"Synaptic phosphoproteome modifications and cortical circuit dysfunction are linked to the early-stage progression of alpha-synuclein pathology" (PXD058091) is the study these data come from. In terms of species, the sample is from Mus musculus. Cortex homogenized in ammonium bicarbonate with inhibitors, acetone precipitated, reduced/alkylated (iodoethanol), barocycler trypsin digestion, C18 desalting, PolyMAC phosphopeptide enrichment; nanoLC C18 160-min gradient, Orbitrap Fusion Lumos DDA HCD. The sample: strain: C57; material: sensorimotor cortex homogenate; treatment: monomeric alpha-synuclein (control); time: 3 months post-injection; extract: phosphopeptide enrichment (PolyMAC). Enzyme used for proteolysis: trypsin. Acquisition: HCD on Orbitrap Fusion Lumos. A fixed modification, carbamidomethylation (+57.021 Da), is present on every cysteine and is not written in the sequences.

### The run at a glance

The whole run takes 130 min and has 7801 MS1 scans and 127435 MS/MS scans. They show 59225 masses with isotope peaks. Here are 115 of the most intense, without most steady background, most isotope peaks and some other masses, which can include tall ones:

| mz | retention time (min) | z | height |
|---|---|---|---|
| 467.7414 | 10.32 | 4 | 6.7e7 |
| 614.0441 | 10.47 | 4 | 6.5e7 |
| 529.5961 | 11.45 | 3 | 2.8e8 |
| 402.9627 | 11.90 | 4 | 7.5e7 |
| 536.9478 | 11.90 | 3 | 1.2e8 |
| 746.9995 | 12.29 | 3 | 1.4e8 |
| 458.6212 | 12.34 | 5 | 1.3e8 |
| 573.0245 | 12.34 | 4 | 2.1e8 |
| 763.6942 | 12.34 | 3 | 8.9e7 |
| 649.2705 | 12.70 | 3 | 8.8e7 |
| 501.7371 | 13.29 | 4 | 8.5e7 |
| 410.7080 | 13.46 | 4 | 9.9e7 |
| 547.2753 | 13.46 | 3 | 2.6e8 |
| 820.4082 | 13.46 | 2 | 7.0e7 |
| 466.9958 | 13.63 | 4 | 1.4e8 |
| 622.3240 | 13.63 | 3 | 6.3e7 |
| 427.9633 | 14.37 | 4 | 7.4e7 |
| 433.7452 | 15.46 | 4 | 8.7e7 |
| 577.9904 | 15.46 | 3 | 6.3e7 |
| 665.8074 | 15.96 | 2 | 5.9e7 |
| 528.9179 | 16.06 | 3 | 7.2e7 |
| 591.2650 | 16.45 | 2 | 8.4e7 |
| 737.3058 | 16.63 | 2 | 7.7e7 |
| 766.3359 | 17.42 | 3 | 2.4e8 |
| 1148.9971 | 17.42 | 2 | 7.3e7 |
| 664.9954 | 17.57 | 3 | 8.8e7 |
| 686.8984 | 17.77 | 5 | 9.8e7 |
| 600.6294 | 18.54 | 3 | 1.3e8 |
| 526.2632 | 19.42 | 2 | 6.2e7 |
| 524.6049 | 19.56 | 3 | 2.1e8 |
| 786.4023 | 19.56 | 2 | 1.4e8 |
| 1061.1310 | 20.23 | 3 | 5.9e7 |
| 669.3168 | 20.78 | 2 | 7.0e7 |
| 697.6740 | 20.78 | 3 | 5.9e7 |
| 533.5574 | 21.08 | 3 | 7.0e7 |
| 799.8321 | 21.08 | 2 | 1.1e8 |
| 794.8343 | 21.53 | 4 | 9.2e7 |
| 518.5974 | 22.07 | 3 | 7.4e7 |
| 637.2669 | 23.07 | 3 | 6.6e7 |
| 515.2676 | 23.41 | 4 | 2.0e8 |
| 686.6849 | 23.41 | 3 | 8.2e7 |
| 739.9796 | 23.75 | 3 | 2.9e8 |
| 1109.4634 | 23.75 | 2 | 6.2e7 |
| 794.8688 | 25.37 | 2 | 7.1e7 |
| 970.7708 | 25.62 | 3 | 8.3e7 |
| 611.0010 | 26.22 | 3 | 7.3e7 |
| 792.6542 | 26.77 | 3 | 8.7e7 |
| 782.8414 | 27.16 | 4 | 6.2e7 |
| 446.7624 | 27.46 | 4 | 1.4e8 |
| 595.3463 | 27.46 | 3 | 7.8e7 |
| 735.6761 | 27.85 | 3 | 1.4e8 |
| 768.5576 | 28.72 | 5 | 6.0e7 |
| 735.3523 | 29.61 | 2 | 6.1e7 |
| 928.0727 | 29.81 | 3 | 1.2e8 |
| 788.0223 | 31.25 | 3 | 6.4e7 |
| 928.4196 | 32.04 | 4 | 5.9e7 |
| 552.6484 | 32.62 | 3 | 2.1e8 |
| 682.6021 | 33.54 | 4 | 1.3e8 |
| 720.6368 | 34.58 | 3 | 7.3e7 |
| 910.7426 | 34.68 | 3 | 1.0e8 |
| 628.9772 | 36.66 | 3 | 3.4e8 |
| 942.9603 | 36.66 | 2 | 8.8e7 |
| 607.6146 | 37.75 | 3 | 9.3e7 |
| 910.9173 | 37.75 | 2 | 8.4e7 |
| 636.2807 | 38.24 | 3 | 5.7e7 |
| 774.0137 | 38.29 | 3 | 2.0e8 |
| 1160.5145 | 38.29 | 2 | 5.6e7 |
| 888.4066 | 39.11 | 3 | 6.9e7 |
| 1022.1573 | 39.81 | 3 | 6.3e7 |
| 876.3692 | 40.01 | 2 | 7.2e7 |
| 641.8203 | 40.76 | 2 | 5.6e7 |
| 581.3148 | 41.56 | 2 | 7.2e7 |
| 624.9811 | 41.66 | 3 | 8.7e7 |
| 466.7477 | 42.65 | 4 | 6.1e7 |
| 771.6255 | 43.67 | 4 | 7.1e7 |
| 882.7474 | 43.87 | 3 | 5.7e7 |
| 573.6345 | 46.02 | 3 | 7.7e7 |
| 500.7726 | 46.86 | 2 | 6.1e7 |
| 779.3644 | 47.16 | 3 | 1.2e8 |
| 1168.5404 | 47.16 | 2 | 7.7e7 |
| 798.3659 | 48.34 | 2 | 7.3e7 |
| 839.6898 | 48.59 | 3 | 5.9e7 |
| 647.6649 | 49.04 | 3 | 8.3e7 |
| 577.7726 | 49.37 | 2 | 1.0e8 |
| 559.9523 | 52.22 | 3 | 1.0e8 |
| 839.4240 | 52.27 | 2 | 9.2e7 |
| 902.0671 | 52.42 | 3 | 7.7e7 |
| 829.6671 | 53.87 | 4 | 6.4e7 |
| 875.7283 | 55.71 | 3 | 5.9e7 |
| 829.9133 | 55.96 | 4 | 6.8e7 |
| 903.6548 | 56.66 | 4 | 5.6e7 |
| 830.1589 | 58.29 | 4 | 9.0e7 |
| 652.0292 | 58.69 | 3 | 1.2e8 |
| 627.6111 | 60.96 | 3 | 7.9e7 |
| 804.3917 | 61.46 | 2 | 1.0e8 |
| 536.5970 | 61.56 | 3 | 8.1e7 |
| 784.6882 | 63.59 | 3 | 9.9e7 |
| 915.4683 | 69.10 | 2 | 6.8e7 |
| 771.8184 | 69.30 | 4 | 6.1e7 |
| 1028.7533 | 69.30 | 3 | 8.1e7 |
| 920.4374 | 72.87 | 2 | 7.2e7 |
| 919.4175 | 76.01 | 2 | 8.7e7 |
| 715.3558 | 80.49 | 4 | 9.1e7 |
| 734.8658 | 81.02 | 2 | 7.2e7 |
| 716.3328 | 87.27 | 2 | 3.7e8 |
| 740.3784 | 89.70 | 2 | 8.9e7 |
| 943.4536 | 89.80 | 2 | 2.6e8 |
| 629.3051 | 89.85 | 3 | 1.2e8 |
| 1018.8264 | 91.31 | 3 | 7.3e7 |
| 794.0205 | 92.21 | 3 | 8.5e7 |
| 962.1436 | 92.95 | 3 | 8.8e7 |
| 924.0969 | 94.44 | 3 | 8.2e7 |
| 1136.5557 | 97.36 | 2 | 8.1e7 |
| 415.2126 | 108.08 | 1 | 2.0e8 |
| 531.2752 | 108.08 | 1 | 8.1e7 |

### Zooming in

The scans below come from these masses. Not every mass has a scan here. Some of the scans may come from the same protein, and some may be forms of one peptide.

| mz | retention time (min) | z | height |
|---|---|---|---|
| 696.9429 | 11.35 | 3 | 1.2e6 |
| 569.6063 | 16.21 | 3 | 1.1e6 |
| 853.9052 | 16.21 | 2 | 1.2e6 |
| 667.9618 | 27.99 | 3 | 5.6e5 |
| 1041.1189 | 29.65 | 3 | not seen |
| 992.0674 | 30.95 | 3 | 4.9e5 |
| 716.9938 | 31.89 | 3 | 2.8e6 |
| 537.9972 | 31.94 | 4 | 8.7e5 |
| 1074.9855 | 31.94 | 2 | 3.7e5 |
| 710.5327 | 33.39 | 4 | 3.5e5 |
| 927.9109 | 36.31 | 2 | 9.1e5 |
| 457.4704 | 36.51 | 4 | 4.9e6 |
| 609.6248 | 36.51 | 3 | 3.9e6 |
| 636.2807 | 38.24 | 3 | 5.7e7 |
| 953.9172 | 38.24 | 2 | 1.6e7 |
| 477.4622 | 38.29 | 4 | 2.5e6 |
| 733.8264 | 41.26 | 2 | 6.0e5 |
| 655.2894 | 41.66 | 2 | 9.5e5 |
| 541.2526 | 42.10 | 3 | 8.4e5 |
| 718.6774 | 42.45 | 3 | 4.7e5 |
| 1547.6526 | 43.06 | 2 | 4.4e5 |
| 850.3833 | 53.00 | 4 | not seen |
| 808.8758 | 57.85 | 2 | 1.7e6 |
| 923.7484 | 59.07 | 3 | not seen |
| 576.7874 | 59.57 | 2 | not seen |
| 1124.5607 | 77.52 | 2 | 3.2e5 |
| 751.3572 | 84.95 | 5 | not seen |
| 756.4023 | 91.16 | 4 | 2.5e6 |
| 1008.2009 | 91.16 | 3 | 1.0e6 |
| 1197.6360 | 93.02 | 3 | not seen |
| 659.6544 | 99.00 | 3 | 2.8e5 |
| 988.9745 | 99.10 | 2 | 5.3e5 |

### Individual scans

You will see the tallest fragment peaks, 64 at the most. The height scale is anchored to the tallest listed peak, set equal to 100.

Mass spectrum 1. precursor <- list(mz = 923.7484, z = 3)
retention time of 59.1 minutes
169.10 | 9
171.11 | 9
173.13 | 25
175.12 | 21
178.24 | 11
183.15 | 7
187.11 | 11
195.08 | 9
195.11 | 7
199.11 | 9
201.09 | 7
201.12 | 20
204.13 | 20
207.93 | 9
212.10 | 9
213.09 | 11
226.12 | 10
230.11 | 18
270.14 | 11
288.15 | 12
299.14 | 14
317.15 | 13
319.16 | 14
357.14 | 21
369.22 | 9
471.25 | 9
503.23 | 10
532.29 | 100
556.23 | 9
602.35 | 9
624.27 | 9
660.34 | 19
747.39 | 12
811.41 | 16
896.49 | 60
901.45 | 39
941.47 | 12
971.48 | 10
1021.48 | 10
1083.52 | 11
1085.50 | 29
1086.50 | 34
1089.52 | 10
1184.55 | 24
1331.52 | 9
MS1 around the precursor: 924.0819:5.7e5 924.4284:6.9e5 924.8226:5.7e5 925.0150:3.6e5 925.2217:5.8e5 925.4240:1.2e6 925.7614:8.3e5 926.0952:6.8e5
What it could be:
1. TVSVEGDAPGSDLSTAVDS(+79.97)PGSQPPYR [probable, 90%]
Identified fragments: 175.12 y1+, 532.29 y4+, 660.34 y5+, 901.45 y8+, 201.12 b2+, 288.15 b3+, 1085.50 y10-H3PO4+, 270.14 b3-H2O+, 369.22 b4-H2O+, 173.13 a2+, 169.10 int(AP), 171.11 int(AV), 187.11 int(VS), 195.11 int(PP), 226.12 int(QP), 357.14 int(PGSD), 1086.50 y10-H3PO4+ iso1

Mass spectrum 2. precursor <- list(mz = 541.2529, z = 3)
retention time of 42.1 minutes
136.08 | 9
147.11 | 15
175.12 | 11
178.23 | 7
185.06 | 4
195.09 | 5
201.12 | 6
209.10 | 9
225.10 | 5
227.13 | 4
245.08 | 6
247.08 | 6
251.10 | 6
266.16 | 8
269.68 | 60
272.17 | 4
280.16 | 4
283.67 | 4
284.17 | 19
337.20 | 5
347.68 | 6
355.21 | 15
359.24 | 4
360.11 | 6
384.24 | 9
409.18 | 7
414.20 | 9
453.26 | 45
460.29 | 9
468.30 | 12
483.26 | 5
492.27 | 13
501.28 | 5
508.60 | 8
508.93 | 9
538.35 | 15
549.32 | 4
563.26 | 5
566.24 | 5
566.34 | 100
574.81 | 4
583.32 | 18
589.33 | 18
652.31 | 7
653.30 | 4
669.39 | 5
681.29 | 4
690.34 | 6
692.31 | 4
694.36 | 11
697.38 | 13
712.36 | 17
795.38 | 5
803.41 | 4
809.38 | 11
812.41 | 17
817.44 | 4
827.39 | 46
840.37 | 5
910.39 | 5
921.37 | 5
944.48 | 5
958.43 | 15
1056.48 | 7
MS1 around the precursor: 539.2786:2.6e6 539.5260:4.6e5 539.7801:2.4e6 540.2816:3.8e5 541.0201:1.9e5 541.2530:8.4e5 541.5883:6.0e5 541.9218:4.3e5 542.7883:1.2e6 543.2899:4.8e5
What it could be:
1. RINS(+79.97)LMDEDIAHK [confident, 99%]
Identified fragments: 147.11 y1+, 284.17 y2+, 355.21 y3+, 468.30 y4+, 583.32 y5+, 712.36 y6+, 827.39 y7+, 414.20 y7++, 958.43 y8+, 384.24 b3+, 910.39 b7+, 266.16 y2-H2O+, 337.20 y3-H2O+, 694.36 y6-H2O+, 347.68 y6-H2O++, 809.38 y7-H2O+, 453.26 b4-H3PO4+, 227.13 b4-H3PO4++, 566.34 b5-H3PO4+, 283.67 b5-H3PO4++, 697.38 b6-H3PO4+, 812.41 b7-H3PO4+, 1056.48 b9-H3PO4+, 508.60 prec-H3PO4+++, 209.10 int(AH), 245.08 int(DE), 247.08 int(MD), 360.11 int(DED), 508.93 prec-H3PO4+++ iso1

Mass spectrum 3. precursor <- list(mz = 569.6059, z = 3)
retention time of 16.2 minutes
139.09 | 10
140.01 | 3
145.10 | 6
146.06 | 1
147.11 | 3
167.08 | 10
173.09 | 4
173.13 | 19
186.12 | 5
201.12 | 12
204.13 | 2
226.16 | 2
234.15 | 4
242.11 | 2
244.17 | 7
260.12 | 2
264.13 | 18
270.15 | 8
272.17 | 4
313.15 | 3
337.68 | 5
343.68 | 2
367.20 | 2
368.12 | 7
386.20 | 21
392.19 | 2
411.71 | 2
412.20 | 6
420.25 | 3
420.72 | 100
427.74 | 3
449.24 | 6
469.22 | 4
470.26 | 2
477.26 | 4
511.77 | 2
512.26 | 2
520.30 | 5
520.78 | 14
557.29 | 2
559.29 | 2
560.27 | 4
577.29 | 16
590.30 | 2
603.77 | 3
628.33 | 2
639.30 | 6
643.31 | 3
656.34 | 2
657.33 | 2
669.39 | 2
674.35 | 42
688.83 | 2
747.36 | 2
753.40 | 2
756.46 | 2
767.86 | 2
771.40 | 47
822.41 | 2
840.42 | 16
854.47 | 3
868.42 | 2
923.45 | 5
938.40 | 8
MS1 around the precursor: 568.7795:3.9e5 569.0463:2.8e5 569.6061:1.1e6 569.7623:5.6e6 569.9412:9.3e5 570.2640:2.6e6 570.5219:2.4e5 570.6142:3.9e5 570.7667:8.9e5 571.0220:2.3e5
What it could be:
1. TASAVAGKT(+79.97)PDASPEPK [confident, 98%]
Identified fragments: 147.11 y1+, 244.17 y2+, 470.26 y4+, 557.29 y5+, 628.33 y6+, 840.42 y8+, 420.72 y8++, 603.77 y11++, 639.30 y12++, 688.83 y13++, 767.86 y15++, 173.09 b2+, 260.12 b3+, 226.16 y2-H2O+, 270.15 y5-H2O++, 822.41 y8-H2O+, 411.71 y8-H2O++, 923.45 y9-H3PO4+, 590.30 y12-H3PO4++, 242.11 b3-H2O+, 313.15 b4-H2O+, 145.10 a2+

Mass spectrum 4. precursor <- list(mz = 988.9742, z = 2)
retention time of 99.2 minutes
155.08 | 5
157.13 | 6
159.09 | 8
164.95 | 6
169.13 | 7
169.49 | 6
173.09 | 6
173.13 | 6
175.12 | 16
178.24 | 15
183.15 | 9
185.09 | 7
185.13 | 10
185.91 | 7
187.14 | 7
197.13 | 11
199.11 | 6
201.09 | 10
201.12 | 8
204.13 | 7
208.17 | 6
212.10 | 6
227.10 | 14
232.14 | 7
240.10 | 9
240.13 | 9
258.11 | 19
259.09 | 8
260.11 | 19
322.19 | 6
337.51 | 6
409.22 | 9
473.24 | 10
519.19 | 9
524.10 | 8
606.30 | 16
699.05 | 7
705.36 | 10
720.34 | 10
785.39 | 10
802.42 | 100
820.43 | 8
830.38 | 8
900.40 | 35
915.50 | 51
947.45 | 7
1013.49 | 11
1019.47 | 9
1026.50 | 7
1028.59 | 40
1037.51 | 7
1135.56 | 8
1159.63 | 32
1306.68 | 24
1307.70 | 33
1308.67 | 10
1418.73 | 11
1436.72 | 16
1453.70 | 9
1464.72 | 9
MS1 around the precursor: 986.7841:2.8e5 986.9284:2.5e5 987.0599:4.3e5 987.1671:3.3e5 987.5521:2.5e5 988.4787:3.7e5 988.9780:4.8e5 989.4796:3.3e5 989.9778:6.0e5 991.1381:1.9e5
What it could be:
1. LAMQEFMILPVGAS(+79.97)SFR [probable, 85%]
2. LAMQEFMILPVGASS(+79.97)FR [unlikely, 10%]
Identified fragments, taking the likeliest candidate: 175.12 y1+, 322.19 y2+, 409.22 y3+, 900.40 y8+, 1013.49 y9+, 185.13 b2+, 720.34 b6+, 606.30 y6-H3PO4+, 705.36 y7-H3PO4+, 802.42 y8-H3PO4+, 915.50 y9-H3PO4+, 1028.59 y10-H3PO4+, 1159.63 y11-H3PO4+, 1306.68 y12-H3PO4+, 947.45 b8-NH3+, 157.13 a2+, 169.13 int(PV-CO), 197.13 int(PV), 240.10 int(QE-H2O), 258.11 int(QE), 260.11 int(MQ), 1307.70 y12-H3PO4+ iso1

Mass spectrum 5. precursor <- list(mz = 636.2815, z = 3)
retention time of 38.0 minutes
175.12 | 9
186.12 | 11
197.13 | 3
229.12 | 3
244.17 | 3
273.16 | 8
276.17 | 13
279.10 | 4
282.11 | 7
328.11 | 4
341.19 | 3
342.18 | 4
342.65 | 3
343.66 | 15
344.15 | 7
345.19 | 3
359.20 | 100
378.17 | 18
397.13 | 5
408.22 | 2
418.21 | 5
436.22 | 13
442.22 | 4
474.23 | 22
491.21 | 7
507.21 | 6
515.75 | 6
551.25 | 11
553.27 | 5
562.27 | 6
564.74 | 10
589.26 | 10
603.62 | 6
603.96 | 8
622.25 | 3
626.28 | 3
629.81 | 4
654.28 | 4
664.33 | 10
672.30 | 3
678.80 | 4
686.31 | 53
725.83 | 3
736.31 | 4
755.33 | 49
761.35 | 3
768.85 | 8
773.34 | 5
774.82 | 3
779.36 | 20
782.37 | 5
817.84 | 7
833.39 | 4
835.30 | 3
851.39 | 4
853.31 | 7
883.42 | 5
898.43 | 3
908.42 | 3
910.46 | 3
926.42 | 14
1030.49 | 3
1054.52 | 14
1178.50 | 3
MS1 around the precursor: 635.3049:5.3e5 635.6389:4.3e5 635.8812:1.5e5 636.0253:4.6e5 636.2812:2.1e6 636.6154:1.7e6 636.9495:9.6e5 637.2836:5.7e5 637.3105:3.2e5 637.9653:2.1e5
What it could be:
1. SGKYDLDFKS(+79.97)PDDPSR [confident, 99%]
Identified fragments: 175.12 y1+, 359.20 y3+, 474.23 y4+, 589.26 y5+, 686.31 y6+, 343.66 y6++, 853.31 y7+, 491.21 y8++, 564.74 y9++, 622.25 y10++, 678.80 y11++, 736.31 y12++, 817.84 y13++, 273.16 b3+, 436.22 b4+, 551.25 b5+, 664.33 b6+, 779.36 b7+, 926.42 b8+, 1054.52 b9+, 774.82 b13++, 341.19 y3-H2O+, 342.18 y3-NH3+, 755.33 y7-H3PO4+, 835.30 y7-H2O+, 378.17 y7-H3PO4++, 883.42 y8-H3PO4+, 442.22 y8-H3PO4++, 1030.49 y9-H3PO4+, 515.75 y9-H3PO4++, 629.81 y11-H3PO4++, 768.85 y13-H3PO4++, 418.21 b4-H2O+, 761.35 b7-H2O+, 908.42 b8-H2O+, 562.27 b10-H3PO4++, 725.83 b13-H3PO4++, 408.22 a4+, 898.43 a8+, 603.62 prec-H3PO4+++, 186.12 int(GK), 229.12 int(DL), 276.17 int(FK), 279.10 int(YD), 328.11 int(PDD), 507.21 int(YDLD), 603.96 prec-H3PO4+++ iso1

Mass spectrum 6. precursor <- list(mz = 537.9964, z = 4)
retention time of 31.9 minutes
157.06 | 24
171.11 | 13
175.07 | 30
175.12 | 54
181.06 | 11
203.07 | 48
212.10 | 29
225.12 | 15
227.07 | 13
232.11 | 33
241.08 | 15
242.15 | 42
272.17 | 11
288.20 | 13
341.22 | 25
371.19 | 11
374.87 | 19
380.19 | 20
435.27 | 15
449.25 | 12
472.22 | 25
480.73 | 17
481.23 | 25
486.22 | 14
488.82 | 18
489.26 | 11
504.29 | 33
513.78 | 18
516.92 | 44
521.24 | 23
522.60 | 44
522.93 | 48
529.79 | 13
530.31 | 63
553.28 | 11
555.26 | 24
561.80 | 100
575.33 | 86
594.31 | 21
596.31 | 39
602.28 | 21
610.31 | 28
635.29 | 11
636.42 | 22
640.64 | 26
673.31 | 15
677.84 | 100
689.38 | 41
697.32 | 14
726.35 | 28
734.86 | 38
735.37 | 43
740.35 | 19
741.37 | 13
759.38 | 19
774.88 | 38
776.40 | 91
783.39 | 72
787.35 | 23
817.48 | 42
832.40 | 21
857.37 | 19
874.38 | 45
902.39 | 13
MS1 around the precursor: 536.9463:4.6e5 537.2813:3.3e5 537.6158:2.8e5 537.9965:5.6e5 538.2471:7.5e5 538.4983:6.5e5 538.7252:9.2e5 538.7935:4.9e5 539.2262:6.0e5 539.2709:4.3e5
What it could be:
1. LQEDPNYS(+79.97)PQRFPNAHR [confident, 99%]
Identified fragments: 175.12 y1+, 594.31 y5+, 741.37 y6+, 449.25 y7++, 561.80 y9++, 374.87 y9+++, 555.26 y13+++, 242.15 b2+, 371.19 b3+, 486.22 b4+, 697.32 b6+, 553.28 y9-NH3++, 596.31 y10-H3PO4++, 677.84 y11-H3PO4++, 734.86 y12-H3PO4++, 783.39 y13-H3PO4++, 225.12 b2-NH3+, 735.37 y12-H3PO4++ iso1

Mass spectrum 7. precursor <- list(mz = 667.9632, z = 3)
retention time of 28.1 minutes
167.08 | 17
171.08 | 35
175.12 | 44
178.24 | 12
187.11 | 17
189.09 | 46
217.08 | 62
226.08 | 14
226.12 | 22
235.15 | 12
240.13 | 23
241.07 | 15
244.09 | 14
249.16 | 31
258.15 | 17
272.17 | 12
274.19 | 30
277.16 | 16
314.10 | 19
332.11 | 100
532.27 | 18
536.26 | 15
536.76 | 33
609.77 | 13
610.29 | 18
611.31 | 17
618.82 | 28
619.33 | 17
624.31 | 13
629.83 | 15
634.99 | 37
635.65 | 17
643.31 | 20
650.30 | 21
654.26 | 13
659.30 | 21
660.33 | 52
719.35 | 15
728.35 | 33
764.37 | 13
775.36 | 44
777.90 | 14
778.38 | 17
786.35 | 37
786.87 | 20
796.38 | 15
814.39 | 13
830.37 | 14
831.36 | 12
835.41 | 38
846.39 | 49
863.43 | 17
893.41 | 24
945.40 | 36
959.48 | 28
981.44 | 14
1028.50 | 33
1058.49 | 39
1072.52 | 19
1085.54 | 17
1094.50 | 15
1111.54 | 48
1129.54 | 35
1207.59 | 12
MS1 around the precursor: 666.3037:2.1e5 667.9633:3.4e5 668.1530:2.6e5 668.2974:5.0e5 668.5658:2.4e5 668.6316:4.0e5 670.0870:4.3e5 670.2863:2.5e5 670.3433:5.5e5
What it could be:
1. TDDVSEKTS(+79.97)LADQEEVR [probable, 90%]
2. TDDVSEKT(+79.97)SLADQEEVR [unlikely, 5%]
Identified fragments, taking the likeliest candidate: 175.12 y1+, 274.19 y2+, 532.27 y4+, 660.33 y5+, 775.36 y6+, 846.39 y7+, 959.48 y8+, 786.35 y13++, 893.41 y15++, 217.08 b2+, 332.11 b3+, 643.31 y5-NH3+, 1028.50 y9-H3PO4+, 314.10 b3-H2O+, 945.40 b9-H3PO4+, 1058.49 b10-H3PO4+, 1129.54 b11-H3PO4+, 189.09 a2+, 187.11 int(VS), 240.13 int(EK-H2O), 244.09 int(DQ), 258.15 int(EK)

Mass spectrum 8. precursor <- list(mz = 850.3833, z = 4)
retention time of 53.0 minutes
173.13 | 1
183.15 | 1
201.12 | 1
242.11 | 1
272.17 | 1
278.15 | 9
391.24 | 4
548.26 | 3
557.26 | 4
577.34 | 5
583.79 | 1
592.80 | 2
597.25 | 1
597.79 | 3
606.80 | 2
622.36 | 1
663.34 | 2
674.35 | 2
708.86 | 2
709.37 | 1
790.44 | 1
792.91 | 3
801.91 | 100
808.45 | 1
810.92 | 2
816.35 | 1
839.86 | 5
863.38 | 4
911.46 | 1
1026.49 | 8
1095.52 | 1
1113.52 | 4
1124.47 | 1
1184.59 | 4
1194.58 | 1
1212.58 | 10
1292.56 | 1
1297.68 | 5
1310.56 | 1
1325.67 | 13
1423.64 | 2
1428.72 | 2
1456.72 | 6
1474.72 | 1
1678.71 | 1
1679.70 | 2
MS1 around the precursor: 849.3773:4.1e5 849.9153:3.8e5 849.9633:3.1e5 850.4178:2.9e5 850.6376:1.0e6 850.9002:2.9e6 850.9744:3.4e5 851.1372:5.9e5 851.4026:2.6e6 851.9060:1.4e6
What it could be:
1. TVGT(+79.97)PIASVPGSTNTGTVPGSEKDSDPMETEEK [unlikely, 35%]
2. TVGTPIAS(+79.97)VPGSTNTGTVPGSEKDSDPMETEEK [unlikely, 5%]
3. TVGTPIASVPGS(+79.97)TNTGTVPGSEKDSDPMETEEK [unlikely, 5%]
Identified fragments, taking the likeliest candidate: 863.38 y7+, 1678.71 y15+, 839.86 y15++, 201.12 b2+, 1423.64 y28-NH3++, 622.36 b7-H3PO4+, 808.45 b9-H3PO4+, 173.13 a2+, 1679.70 y15+ iso1

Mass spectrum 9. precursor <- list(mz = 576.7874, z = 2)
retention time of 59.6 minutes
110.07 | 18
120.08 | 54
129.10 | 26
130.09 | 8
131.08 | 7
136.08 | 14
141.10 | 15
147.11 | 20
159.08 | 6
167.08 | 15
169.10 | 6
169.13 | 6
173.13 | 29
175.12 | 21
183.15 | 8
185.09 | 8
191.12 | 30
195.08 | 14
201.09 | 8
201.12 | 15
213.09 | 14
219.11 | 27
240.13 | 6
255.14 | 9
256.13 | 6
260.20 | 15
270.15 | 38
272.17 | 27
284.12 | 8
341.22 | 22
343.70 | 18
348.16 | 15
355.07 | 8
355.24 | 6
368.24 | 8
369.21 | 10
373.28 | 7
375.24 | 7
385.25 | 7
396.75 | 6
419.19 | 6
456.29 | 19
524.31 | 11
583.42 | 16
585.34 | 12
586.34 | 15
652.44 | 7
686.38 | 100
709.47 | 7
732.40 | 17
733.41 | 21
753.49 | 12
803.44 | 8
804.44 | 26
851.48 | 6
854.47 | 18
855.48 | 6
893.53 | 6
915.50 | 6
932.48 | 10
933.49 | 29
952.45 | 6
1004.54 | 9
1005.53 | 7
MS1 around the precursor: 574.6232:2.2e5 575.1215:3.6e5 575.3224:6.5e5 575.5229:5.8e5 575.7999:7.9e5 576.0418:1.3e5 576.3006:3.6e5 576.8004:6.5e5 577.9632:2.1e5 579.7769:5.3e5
What it could be:
1. SLS(+79.97)VPVDLSR [confident, 99%]
Identified fragments: 175.12 y1+, 375.24 y3+, 686.38 y6+, 343.70 y6++, 952.45 y8+, 201.12 b2+, 854.47 y8-H3PO4+, 270.15 b3-H3PO4+, 369.21 b4-H3PO4+, 173.13 a2+

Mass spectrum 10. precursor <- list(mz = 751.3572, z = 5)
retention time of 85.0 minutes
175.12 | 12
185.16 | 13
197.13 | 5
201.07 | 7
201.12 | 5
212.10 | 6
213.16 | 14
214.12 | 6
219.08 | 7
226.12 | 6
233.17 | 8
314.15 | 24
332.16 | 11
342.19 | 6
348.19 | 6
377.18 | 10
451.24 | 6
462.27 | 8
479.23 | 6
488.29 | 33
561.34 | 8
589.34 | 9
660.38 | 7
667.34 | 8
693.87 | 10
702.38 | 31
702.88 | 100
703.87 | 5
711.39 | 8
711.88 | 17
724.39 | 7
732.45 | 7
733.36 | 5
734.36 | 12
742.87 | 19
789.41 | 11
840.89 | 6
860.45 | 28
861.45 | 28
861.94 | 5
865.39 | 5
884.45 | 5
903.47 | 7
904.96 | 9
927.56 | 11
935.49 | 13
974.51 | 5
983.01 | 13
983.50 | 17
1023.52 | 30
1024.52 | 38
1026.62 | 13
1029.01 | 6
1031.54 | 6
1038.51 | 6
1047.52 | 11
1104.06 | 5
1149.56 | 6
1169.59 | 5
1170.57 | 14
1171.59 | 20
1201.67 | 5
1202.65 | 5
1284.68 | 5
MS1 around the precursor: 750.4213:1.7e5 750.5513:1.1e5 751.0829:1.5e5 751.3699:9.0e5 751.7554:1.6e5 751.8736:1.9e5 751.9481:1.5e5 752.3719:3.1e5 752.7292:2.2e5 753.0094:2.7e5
What it could be:
1. INNMHLDIENEVNNEMANRMSLFYAEATPMLK [possible, 60%]
Identified fragments: 488.29 y4+, 589.34 y5+, 789.41 y7+, 860.45 y8+, 1023.52 y9+, 742.87 y13-NH3++, 861.45 y8+ iso1, 1024.52 y9+ iso1

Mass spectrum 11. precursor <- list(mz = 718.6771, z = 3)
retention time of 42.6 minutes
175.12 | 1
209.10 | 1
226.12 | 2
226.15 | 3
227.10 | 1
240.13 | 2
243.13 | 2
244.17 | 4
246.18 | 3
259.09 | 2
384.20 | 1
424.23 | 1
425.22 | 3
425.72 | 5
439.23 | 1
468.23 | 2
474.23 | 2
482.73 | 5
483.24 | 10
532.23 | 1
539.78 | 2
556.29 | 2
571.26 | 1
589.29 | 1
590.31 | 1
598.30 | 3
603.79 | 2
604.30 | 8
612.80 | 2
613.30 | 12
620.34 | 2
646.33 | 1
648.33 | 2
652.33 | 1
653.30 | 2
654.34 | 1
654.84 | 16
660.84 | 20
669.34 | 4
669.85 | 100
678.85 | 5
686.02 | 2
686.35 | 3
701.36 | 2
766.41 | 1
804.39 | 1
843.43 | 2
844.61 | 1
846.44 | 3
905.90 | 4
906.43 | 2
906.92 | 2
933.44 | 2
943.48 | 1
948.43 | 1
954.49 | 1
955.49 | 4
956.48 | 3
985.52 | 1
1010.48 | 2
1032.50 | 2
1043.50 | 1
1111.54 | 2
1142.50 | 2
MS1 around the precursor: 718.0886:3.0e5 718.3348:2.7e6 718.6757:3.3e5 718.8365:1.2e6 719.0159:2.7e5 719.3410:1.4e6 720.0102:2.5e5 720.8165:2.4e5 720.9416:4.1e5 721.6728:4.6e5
What it could be:
1. S(+79.97)PSRPLPEVTDEYKNDVK [likely, 75%]
2. SPS(+79.97)RPLPEVTDEYKNDVK [unlikely, 10%]
Identified fragments, taking the likeliest candidate: 246.18 y2+, 766.41 y6+, 1010.48 y8+, 1111.54 y9+, 1043.50 b9+, 439.23 y7-H2O++, 620.34 b6-H3PO4+, 846.44 b8-H3PO4+, 955.49 b17-H3PO4++, 686.02 prec-H3PO4+++, 686.35 prec-H3PO4+++ iso1

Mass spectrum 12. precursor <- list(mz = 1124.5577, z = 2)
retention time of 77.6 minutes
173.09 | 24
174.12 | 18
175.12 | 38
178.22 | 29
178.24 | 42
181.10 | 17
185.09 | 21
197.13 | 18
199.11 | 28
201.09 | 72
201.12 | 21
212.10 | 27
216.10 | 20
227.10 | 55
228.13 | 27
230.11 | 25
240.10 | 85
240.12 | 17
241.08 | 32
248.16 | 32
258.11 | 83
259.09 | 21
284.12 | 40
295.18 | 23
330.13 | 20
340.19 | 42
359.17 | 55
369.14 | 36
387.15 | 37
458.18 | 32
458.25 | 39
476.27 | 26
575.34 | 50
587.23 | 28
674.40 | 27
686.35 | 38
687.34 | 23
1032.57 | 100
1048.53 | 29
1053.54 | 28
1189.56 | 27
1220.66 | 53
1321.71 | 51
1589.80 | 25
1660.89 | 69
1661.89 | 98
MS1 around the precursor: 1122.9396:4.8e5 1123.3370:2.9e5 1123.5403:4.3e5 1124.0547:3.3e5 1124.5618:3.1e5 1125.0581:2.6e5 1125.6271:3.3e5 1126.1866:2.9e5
What it could be: not identified
Several fragments fit a peptide of similar m/z: AEEQEPELTSTPNFVVEVTK [z=2] - 201.09 b2+, 248.16 y2+, 330.13 b3+, 476.27 y4+, 575.34 y5+, 587.23 b5+, 1032.57 y9+, 1220.66 y11+, 1321.71 y12+, 1660.89 y15+

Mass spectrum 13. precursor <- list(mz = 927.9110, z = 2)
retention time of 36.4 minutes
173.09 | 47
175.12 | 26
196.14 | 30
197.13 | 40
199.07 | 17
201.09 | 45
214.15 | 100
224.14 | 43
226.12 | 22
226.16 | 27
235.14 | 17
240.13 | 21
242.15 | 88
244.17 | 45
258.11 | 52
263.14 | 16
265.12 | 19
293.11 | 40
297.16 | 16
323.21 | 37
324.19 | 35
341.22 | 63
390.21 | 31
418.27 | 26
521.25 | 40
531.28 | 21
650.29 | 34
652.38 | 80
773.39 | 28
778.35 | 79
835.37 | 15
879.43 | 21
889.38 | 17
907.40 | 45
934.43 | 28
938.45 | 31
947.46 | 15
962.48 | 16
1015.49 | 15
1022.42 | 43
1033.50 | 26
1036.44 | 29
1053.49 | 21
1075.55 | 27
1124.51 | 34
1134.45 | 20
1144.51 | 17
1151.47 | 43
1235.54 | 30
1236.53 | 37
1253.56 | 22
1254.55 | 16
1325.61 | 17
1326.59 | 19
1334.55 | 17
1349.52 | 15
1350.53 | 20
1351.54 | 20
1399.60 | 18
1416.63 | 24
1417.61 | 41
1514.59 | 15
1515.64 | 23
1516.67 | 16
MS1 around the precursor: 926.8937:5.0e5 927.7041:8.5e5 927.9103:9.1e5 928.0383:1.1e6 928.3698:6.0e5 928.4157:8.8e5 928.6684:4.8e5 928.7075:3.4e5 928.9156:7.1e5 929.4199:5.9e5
What it could be:
1. QLVYEADGCS(+79.97)PHGTLK [confident, 99%]
Identified fragments: 418.27 y4+, 652.38 y6+, 1151.47 y10+, 1351.54 y12+, 1514.59 y13+, 242.15 b2+, 341.22 b3+, 1036.44 b9+, 938.45 y9-H3PO4+, 1053.49 y10-H3PO4+, 1124.51 y11-H3PO4+, 1253.56 y12-H3PO4+, 1416.63 y13-H3PO4+, 224.14 b2-H2O+, 323.21 b3-H2O+, 324.19 b3-NH3+, 214.15 a2+

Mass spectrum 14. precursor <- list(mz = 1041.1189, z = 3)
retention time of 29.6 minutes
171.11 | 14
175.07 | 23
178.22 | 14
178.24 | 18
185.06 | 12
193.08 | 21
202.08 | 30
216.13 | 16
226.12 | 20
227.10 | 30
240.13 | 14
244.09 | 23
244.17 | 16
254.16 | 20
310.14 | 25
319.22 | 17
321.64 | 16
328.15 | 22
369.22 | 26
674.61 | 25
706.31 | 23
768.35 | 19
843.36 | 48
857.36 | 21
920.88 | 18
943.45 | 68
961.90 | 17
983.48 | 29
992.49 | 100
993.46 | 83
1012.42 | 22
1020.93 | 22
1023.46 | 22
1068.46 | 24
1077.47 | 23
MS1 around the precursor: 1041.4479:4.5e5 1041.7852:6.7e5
What it could be:
1. SKSDNSSHPQKDDGDNPETIMSSGNVNSSS [possible, 60%]
Identified fragments: 193.08 y2+, 216.13 b2+, 310.14 b6++, 706.31 b7+, 843.36 b8+, 1068.46 b10+, 175.07 y2-H2O+

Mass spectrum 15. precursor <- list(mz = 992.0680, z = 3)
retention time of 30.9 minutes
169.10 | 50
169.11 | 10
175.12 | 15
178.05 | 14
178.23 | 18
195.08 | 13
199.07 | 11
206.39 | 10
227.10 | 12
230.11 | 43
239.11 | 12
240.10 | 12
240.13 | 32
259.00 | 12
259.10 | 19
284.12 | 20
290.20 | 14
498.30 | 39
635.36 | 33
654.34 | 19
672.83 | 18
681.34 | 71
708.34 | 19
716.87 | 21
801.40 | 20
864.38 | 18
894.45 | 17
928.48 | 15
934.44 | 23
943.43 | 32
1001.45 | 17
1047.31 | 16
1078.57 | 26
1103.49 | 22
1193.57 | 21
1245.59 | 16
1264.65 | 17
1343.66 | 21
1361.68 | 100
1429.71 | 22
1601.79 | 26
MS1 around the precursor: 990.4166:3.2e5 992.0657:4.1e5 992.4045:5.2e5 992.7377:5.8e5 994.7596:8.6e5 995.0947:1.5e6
What it could be:
1. TQS(+79.97)DDSGDDDEEPAAPADNSELHHTLK [possible, 45%]
2. TQSDDS(+79.97)GDDDEEPAAPADNSELHHTLK [possible, 40%]
Identified fragments, taking the likeliest candidate: 498.30 y4+, 635.36 y5+, 1078.57 y9+, 1193.57 y10+, 1264.65 y11+, 1361.68 y12+, 681.34 y12++, 716.87 y13++, 230.11 b2+, 1343.66 y12-H2O+, 672.83 y12-NH3++, 708.34 y13-NH3++, 169.10 int(PA), 227.10 int(EP), 239.11 int(HT), 240.13 int(PAA), 284.12 int(PAD)

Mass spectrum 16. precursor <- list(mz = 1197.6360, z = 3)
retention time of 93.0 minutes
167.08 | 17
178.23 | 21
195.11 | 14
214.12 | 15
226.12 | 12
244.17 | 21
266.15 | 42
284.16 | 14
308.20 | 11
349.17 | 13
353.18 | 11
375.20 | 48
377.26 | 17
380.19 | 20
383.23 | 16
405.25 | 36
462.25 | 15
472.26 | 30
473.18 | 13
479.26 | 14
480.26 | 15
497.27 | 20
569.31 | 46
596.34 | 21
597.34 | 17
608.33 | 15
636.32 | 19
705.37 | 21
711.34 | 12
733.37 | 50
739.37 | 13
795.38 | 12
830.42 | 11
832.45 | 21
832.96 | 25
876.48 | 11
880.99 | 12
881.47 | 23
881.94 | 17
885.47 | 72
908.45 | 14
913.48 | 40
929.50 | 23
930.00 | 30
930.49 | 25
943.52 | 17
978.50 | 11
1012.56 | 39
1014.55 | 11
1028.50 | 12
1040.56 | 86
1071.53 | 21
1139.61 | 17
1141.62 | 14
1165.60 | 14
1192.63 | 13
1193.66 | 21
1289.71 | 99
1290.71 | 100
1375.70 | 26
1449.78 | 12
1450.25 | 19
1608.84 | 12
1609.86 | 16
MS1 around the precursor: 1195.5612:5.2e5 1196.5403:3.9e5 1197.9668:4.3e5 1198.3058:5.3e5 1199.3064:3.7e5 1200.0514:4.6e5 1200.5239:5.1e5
What it could be:
1. VNPSVVPPPLPCAPPLPPPPPT(+79.97)PPPLPPASALSDK [probable, 90%]
Identified fragments: 349.17 y3+, 885.47 y9+, 1289.71 y13+, 978.50 y19++, 214.12 b2+, 497.27 b5+, 596.34 b6+, 832.45 y17-H3PO4++, 880.99 y18-H3PO4++, 929.50 y19-H3PO4++, 380.19 b4-H2O+, 479.26 b5-H2O+, 266.15 int(APP), 284.16 int(PSV), 308.20 int(PPL), 353.18 int(PPAS), 383.23 int(PSVV), 405.25 int(PPPL), 473.18 int(PPPT(+79.97)), 636.32 int(PPLPCA), 832.96 y17-H3PO4++ iso1, 930.00 y19-H3PO4++ iso1, 1290.71 y13+ iso1

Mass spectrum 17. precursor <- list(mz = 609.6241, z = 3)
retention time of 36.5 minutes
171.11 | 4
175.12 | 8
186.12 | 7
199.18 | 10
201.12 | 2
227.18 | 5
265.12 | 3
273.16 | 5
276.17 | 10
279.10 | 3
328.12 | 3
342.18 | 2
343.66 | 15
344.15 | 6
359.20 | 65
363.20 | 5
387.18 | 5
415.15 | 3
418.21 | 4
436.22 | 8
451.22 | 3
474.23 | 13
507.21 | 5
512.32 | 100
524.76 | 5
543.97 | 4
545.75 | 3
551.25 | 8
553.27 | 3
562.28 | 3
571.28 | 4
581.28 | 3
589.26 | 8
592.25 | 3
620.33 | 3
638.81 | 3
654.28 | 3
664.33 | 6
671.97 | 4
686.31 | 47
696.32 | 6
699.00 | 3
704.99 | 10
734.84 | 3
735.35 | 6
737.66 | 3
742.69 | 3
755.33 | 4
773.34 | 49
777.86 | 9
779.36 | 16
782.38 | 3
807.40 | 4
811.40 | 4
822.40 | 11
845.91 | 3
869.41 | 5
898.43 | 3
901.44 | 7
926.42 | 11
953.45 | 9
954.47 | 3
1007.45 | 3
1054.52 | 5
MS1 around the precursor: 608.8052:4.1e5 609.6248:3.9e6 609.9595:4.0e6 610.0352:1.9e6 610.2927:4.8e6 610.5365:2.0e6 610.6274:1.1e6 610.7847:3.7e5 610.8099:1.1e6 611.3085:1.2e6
Against scan 5, this peptide measures about 79.97 Da lighter. Recurring here: scan 5's b8+, b9+, y1+, y3+, y4+, y5+, y6+ and y6++. Moved by the same mass, divided by the ion's charge: that scan's b13++ to 734.84, y7+ to 773.34, y8++ to 451.22, y9++ to 524.76, y11++ to 638.81.
What it could be:
1. SGKYDLDFKSPDDPSR [confident, 99%]
Identified fragments: 175.12 y1+, 359.20 y3+, 474.23 y4+, 589.26 y5+, 686.31 y6+, 343.66 y6++, 773.34 y7+, 387.18 y7++, 901.44 y8+, 451.22 y8++, 524.76 y9++, 638.81 y11++, 696.32 y12++, 777.86 y13++, 273.16 b3+, 436.22 b4+, 551.25 b5+, 664.33 b6+, 779.36 b7+, 926.42 b8+, 1054.52 b9+, 571.28 b10++, 734.84 b13++, 342.18 y3-NH3+, 755.33 y7-H2O+, 418.21 b4-H2O+, 562.28 b10-H2O++, 898.43 a8+, 186.12 int(GK), 276.17 int(FK), 279.10 int(YD), 328.12 int(PDD), 363.20 int(FKS), 415.15 int(SPDD), 507.21 int(YDLD)

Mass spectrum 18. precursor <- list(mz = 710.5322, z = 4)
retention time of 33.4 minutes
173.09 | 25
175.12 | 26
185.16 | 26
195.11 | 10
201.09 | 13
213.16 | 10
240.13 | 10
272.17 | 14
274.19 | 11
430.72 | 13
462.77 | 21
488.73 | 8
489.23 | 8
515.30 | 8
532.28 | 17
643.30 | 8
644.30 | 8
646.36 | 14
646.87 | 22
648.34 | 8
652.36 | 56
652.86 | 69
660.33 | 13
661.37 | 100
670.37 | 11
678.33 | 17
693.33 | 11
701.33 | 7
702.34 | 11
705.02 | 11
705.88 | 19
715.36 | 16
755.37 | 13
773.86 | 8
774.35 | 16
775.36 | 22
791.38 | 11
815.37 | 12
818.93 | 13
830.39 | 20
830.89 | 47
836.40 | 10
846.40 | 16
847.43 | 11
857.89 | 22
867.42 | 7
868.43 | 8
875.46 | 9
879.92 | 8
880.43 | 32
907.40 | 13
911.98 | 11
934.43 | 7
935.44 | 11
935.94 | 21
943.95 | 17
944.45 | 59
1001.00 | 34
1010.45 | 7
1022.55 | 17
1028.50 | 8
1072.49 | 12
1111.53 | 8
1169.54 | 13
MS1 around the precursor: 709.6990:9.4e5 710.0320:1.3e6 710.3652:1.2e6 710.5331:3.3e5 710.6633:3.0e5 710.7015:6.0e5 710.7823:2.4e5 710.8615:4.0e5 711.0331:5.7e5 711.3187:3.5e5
What it could be:
1. AEGYEKT(+79.97)DDVS(+79.97)EKTS(+79.97)LADQEEVR [unlikely, 25%]
2. AEGYEKTDDVS(+79.97)EKT(+79.97)S(+79.97)LADQEEVR [unlikely, 15%]
3. AEGY(+79.97)EKTDDVS(+79.97)EKTS(+79.97)LADQEEVR [unlikely, 15%]
4. AEGYEKT(+79.97)DDVSEKT(+79.97)S(+79.97)LADQEEVR [unlikely, 10%]
Identified fragments, taking the likeliest candidate: 175.12 y1+, 274.19 y2+, 532.28 y4+, 660.33 y5+, 775.36 y6+, 846.40 y7+, 201.09 b2+, 643.30 y5-NH3+, 1028.50 y9-H3PO4+, 173.09 a2+

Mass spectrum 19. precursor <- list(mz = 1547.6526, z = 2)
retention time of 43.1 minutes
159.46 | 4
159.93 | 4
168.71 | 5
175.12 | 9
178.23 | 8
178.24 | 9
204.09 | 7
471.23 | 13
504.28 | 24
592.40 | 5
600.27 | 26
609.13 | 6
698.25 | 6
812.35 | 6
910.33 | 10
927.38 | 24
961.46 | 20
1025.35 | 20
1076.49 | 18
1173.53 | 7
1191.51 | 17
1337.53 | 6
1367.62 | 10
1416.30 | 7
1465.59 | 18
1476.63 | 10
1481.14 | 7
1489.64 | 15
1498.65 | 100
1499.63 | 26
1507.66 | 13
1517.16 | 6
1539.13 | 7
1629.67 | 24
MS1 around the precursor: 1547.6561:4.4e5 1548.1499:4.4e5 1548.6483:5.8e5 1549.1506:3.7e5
What it could be:
1. TSRGS(+79.97)EPDDAQLQPPEDDDVNEDTVER [possible, 45%]
2. TS(+79.97)RGSEPDDAQLQPPEDDDVNEDTVER [possible, 40%]
Identified fragments, taking the likeliest candidate: 175.12 y1+, 504.28 y4+, 961.46 y8+, 1076.49 y9+, 1191.51 y10+, 1629.67 y14+, 698.25 b6+, 910.33 b8+, 1025.35 b9+, 1337.53 b12+, 1465.59 b13+, 471.23 b5-H3PO4+, 600.27 b6-H3PO4+, 812.35 b8-H3PO4+, 927.38 b9-H3PO4+, 1367.62 b13-H3PO4+, 1498.65 prec-H3PO4++, 1539.13 prec-NH3++

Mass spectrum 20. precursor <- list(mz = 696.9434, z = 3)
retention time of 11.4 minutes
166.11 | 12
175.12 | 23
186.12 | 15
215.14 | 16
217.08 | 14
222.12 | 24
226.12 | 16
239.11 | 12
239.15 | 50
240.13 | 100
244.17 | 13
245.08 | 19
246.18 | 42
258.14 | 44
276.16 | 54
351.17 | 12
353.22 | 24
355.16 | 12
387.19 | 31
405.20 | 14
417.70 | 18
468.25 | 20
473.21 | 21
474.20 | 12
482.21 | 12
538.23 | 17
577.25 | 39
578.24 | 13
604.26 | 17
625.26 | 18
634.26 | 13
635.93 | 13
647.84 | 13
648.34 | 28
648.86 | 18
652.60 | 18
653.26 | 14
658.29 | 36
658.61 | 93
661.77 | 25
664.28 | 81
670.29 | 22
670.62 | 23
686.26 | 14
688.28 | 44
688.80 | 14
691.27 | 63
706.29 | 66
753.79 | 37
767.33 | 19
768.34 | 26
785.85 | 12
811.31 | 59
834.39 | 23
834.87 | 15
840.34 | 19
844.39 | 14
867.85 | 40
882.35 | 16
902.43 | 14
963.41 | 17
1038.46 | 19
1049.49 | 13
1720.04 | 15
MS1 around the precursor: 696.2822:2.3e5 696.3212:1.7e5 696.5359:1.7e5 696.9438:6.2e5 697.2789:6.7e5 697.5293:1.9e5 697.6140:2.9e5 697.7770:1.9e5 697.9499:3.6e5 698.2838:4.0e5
What it could be:
1. QKIDS(+79.97)DDDEEKEGDEEK [confident, 99%]
Identified fragments: 276.16 y2+, 405.20 y3+, 577.25 y5+, 706.29 y6+, 834.39 y7+, 417.70 y7++, 604.26 y10++, 661.77 y11++, 258.14 y2-H2O+, 387.19 y3-H2O+, 688.28 y6-H2O+, 473.21 y8-H2O++, 538.23 y9-NH3++, 653.26 y11-NH3++, 753.79 y13-H3PO4++, 811.31 y14-H3PO4++, 867.85 y15-H3PO4++, 239.15 b2-H2O+, 240.13 b2-NH3+, 353.22 b3-NH3+, 634.26 b5-H2O+, 664.28 prec-H3PO4+++, 691.27 prec-NH3+++, 217.08 int(DE-CO), 245.08 int(DE)

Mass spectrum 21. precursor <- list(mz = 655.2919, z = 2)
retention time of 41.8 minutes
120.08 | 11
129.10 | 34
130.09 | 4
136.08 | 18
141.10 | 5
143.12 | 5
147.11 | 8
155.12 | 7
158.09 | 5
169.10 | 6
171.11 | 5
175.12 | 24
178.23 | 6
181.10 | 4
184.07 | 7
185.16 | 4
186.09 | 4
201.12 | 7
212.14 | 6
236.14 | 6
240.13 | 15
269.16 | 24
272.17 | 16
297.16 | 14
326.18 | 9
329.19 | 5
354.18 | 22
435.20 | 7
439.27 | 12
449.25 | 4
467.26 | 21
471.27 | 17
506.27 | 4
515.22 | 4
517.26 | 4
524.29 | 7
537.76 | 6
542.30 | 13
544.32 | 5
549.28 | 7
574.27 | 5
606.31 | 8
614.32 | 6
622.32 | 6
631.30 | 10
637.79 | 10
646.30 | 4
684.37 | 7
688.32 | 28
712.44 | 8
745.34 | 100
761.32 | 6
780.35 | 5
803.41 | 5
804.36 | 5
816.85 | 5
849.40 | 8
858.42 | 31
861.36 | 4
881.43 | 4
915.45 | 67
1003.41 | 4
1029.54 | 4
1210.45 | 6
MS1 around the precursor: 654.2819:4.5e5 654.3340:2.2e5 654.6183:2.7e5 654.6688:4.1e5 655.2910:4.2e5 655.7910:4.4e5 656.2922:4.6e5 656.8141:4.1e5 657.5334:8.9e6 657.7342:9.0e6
What it could be:
1. GGS(+79.97)LGLGGGGGMGPR [confident, 99%]
Identified fragments: 175.12 y1+, 272.17 y2+, 329.19 y3+, 517.26 y5+, 574.27 y6+, 631.30 y7+, 688.32 y8+, 745.34 y9+, 858.42 y10+, 915.45 y11+, 158.09 y1-NH3+, 549.28 y13-H3PO4++, 184.07 b3-H3PO4+, 297.16 b4-H3PO4+, 354.18 b5-H3PO4+, 467.26 b6-H3PO4+, 524.29 b7-H3PO4+, 143.12 int(LG-CO), 171.11 int(LG)

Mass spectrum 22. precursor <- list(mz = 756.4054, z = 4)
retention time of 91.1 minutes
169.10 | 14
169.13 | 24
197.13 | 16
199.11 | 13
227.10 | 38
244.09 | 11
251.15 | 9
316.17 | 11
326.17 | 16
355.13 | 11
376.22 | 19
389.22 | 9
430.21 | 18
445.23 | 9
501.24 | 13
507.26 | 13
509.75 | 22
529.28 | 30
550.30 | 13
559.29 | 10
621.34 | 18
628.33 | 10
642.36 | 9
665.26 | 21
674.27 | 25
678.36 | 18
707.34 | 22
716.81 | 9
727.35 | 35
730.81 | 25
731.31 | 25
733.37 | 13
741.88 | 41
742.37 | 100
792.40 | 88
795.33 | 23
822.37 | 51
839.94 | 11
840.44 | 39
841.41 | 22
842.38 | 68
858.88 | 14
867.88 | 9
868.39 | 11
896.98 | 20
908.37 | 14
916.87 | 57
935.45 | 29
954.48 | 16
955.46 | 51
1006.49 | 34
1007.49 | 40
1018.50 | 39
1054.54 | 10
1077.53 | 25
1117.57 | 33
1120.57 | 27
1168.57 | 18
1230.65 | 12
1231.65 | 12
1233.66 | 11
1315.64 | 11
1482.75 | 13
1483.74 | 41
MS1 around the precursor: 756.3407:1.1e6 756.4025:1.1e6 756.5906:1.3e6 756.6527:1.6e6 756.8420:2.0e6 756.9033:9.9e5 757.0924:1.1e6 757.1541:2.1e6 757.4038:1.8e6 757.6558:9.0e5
What it could be:
1. HIADLAGNPEVILPVPAFNVIN(+0.98)GGSHAGNK [confident, 99%]
Identified fragments: 389.22 y4+, 727.35 y8+, 842.38 y9+, 955.46 y10+, 1054.54 y11+, 1168.57 y12+, 1315.64 y13+, 1483.74 y15+, 742.37 y15++, 840.44 y17++, 896.98 y18++, 251.15 b2+, 550.30 b5+, 621.34 b6+, 678.36 b7+, 792.40 b8+, 445.23 b9++, 1018.50 b10+, 509.75 b10++, 1117.57 b11+, 559.29 b11++, 1230.65 b12+, 733.37 y15-H2O++, 501.24 b10-NH3++, 169.10 int(PA), 169.13 int(PV-CO), 197.13 int(PV), 199.11 int(PE-CO), 227.10 int(PE), 316.17 int(PAF), 326.17 int(PEV), 430.21 int(PAFN), 529.28 int(PAFNV), 642.36 int(PAFNVI), 1231.65 b12+ iso1

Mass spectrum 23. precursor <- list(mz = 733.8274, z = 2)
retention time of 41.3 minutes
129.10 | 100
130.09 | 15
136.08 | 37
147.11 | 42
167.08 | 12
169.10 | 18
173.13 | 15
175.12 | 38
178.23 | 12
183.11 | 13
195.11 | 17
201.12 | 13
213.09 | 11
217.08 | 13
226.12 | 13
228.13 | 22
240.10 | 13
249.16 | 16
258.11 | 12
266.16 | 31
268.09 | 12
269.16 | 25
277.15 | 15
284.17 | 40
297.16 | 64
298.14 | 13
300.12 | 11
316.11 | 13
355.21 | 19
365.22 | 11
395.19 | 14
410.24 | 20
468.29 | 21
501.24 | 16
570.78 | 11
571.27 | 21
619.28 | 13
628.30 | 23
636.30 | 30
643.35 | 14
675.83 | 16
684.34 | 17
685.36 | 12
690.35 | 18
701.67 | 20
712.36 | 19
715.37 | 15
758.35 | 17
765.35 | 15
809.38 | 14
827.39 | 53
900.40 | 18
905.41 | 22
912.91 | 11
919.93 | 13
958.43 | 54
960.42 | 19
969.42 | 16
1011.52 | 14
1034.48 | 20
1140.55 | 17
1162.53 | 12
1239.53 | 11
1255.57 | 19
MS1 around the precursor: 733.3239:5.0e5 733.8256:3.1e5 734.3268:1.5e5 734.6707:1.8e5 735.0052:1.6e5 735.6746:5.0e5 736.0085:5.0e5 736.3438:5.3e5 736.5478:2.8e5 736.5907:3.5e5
What it could be:
1. INS(+79.97)LMDEDIAHK via the M+1 peak [confident, 99%]
Identified fragments: 147.11 y1+, 284.17 y2+, 355.21 y3+, 468.29 y4+, 712.36 y6+, 827.39 y7+, 958.43 y8+, 228.13 b2+, 129.10 y1-H2O+, 130.09 y1-NH3+, 809.38 y7-H2O+, 570.78 y10-H3PO4++, 297.16 b3-H3PO4+, 410.24 b4-H3PO4+, 684.34 prec-H3PO4++, 571.27 y10-H3PO4++ iso1

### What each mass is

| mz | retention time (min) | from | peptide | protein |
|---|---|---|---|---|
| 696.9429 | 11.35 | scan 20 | QKIDS(+79.97)DDDEEKEGDEEK | Iws1 |
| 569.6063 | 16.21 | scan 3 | TASAVAGKT(+79.97)PDASPEPK | Psmd1 |
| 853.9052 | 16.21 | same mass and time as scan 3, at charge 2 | TASAVAGKT(+79.97)PDASPEPK | Psmd1 |
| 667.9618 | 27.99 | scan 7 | TDDVSEKTS(+79.97)LADQEEVR (site uncertain) | Atp8a1 |
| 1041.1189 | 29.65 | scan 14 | SKSDNSSHPQKDDGDNPETIMSSGNVNSSS (uncertain) | S1pr1, if the peptide is right |
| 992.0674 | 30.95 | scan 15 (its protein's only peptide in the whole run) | TQS(+79.97)DDSGDDDEEPAAPADNSELHHTLK (site uncertain) | Osbp2 (rests on one peptide) |
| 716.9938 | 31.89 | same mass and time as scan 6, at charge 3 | LQEDPNYS(+79.97)PQRFPNAHR | Bag6 |
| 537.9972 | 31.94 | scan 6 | LQEDPNYS(+79.97)PQRFPNAHR | Bag6 |
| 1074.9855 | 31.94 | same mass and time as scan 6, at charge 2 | LQEDPNYS(+79.97)PQRFPNAHR | Bag6 |
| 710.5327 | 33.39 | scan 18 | AEGYEKT(+79.97)DDVS(+79.97)EKTS(+79.97)LADQEEVR (only a guess) | Atp8a1, if the peptide is right |
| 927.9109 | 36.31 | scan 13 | QLVYEADGCS(+79.97)PHGTLK | Iqsec2 |
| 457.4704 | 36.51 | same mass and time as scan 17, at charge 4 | SGKYDLDFKSPDDPSR | Eno1 |
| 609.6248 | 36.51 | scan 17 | SGKYDLDFKSPDDPSR | Eno1 |
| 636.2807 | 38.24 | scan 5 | SGKYDLDFKS(+79.97)PDDPSR | Eno1 |
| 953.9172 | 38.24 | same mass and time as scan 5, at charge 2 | SGKYDLDFKS(+79.97)PDDPSR | Eno1 |
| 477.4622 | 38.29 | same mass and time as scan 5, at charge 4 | SGKYDLDFKS(+79.97)PDDPSR | Eno1 |
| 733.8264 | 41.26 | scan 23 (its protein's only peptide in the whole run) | INS(+79.97)LMDEDIAHK via the M+1 peak | Grid1 (rests on one peptide) |
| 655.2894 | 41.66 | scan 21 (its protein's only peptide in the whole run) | GGS(+79.97)LGLGGGGGMGPR | Efnb3 (rests on one peptide) |
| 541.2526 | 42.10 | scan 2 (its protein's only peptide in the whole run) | RINS(+79.97)LMDEDIAHK | Grid1 (rests on one peptide) |
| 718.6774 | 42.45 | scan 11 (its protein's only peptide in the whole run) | S(+79.97)PSRPLPEVTDEYKNDVK (site uncertain) | Ssb (rests on one peptide) |
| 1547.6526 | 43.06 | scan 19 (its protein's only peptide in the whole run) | TSRGS(+79.97)EPDDAQLQPPEDDDVNEDTVER (site uncertain) | Rell2 (rests on one peptide) |
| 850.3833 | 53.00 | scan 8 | TVGT(+79.97)PIASVPGSTNTGTVPGSEKDSDPMETEEK (only a guess) | Psmd1, if the peptide is right |
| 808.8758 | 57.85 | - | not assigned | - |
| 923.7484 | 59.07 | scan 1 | TVSVEGDAPGSDLSTAVDS(+79.97)PGSQPPYR | a variant or close relative of Iqsec2 |
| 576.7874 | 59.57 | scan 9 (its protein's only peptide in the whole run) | SLS(+79.97)VPVDLSR | Fam53c (rests on one peptide) |
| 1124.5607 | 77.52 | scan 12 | not assigned | - |
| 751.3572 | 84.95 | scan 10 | INNMHLDIENEVNNEMANRMSLFYAEATPMLK (uncertain) | Cyria, if the peptide is right |
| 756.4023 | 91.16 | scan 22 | HIADLAGNPEVILPVPAFNVIN(+0.98)GGSHAGNK | Eno1 |
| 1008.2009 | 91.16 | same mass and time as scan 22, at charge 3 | HIADLAGNPEVILPVPAFNVIN(+0.98)GGSHAGNK | Eno1 |
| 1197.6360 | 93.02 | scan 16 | VNPSVVPPPLPCAPPLPPPPPT(+79.97)PPPLPPASALSDK | Wipf3 |
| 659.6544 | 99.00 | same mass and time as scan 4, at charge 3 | LAMQEFMILPVGAS(+79.97)SFR (site uncertain) | Eno1 |
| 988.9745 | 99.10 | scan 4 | LAMQEFMILPVGAS(+79.97)SFR (site uncertain) | Eno1 |

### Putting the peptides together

- Scans 1 and 13: 2 peptides of IQ motif and SEC7 domain-containing protein 2 (Iqsec2, Q5DU25) or of its close relatives.
- Scans 2 and 23: 2 peptides of Glutamate receptor ionotropic, delta-1 (Grid1, Q61627). These scans cover residues 879-891 of its 1009 residues.
- Scans 4, 5, 17 and 22: 3 peptides of Alpha-enolase (Eno1, P17182). These scans cover residues 133-179 and 254-269 of its 434 residues.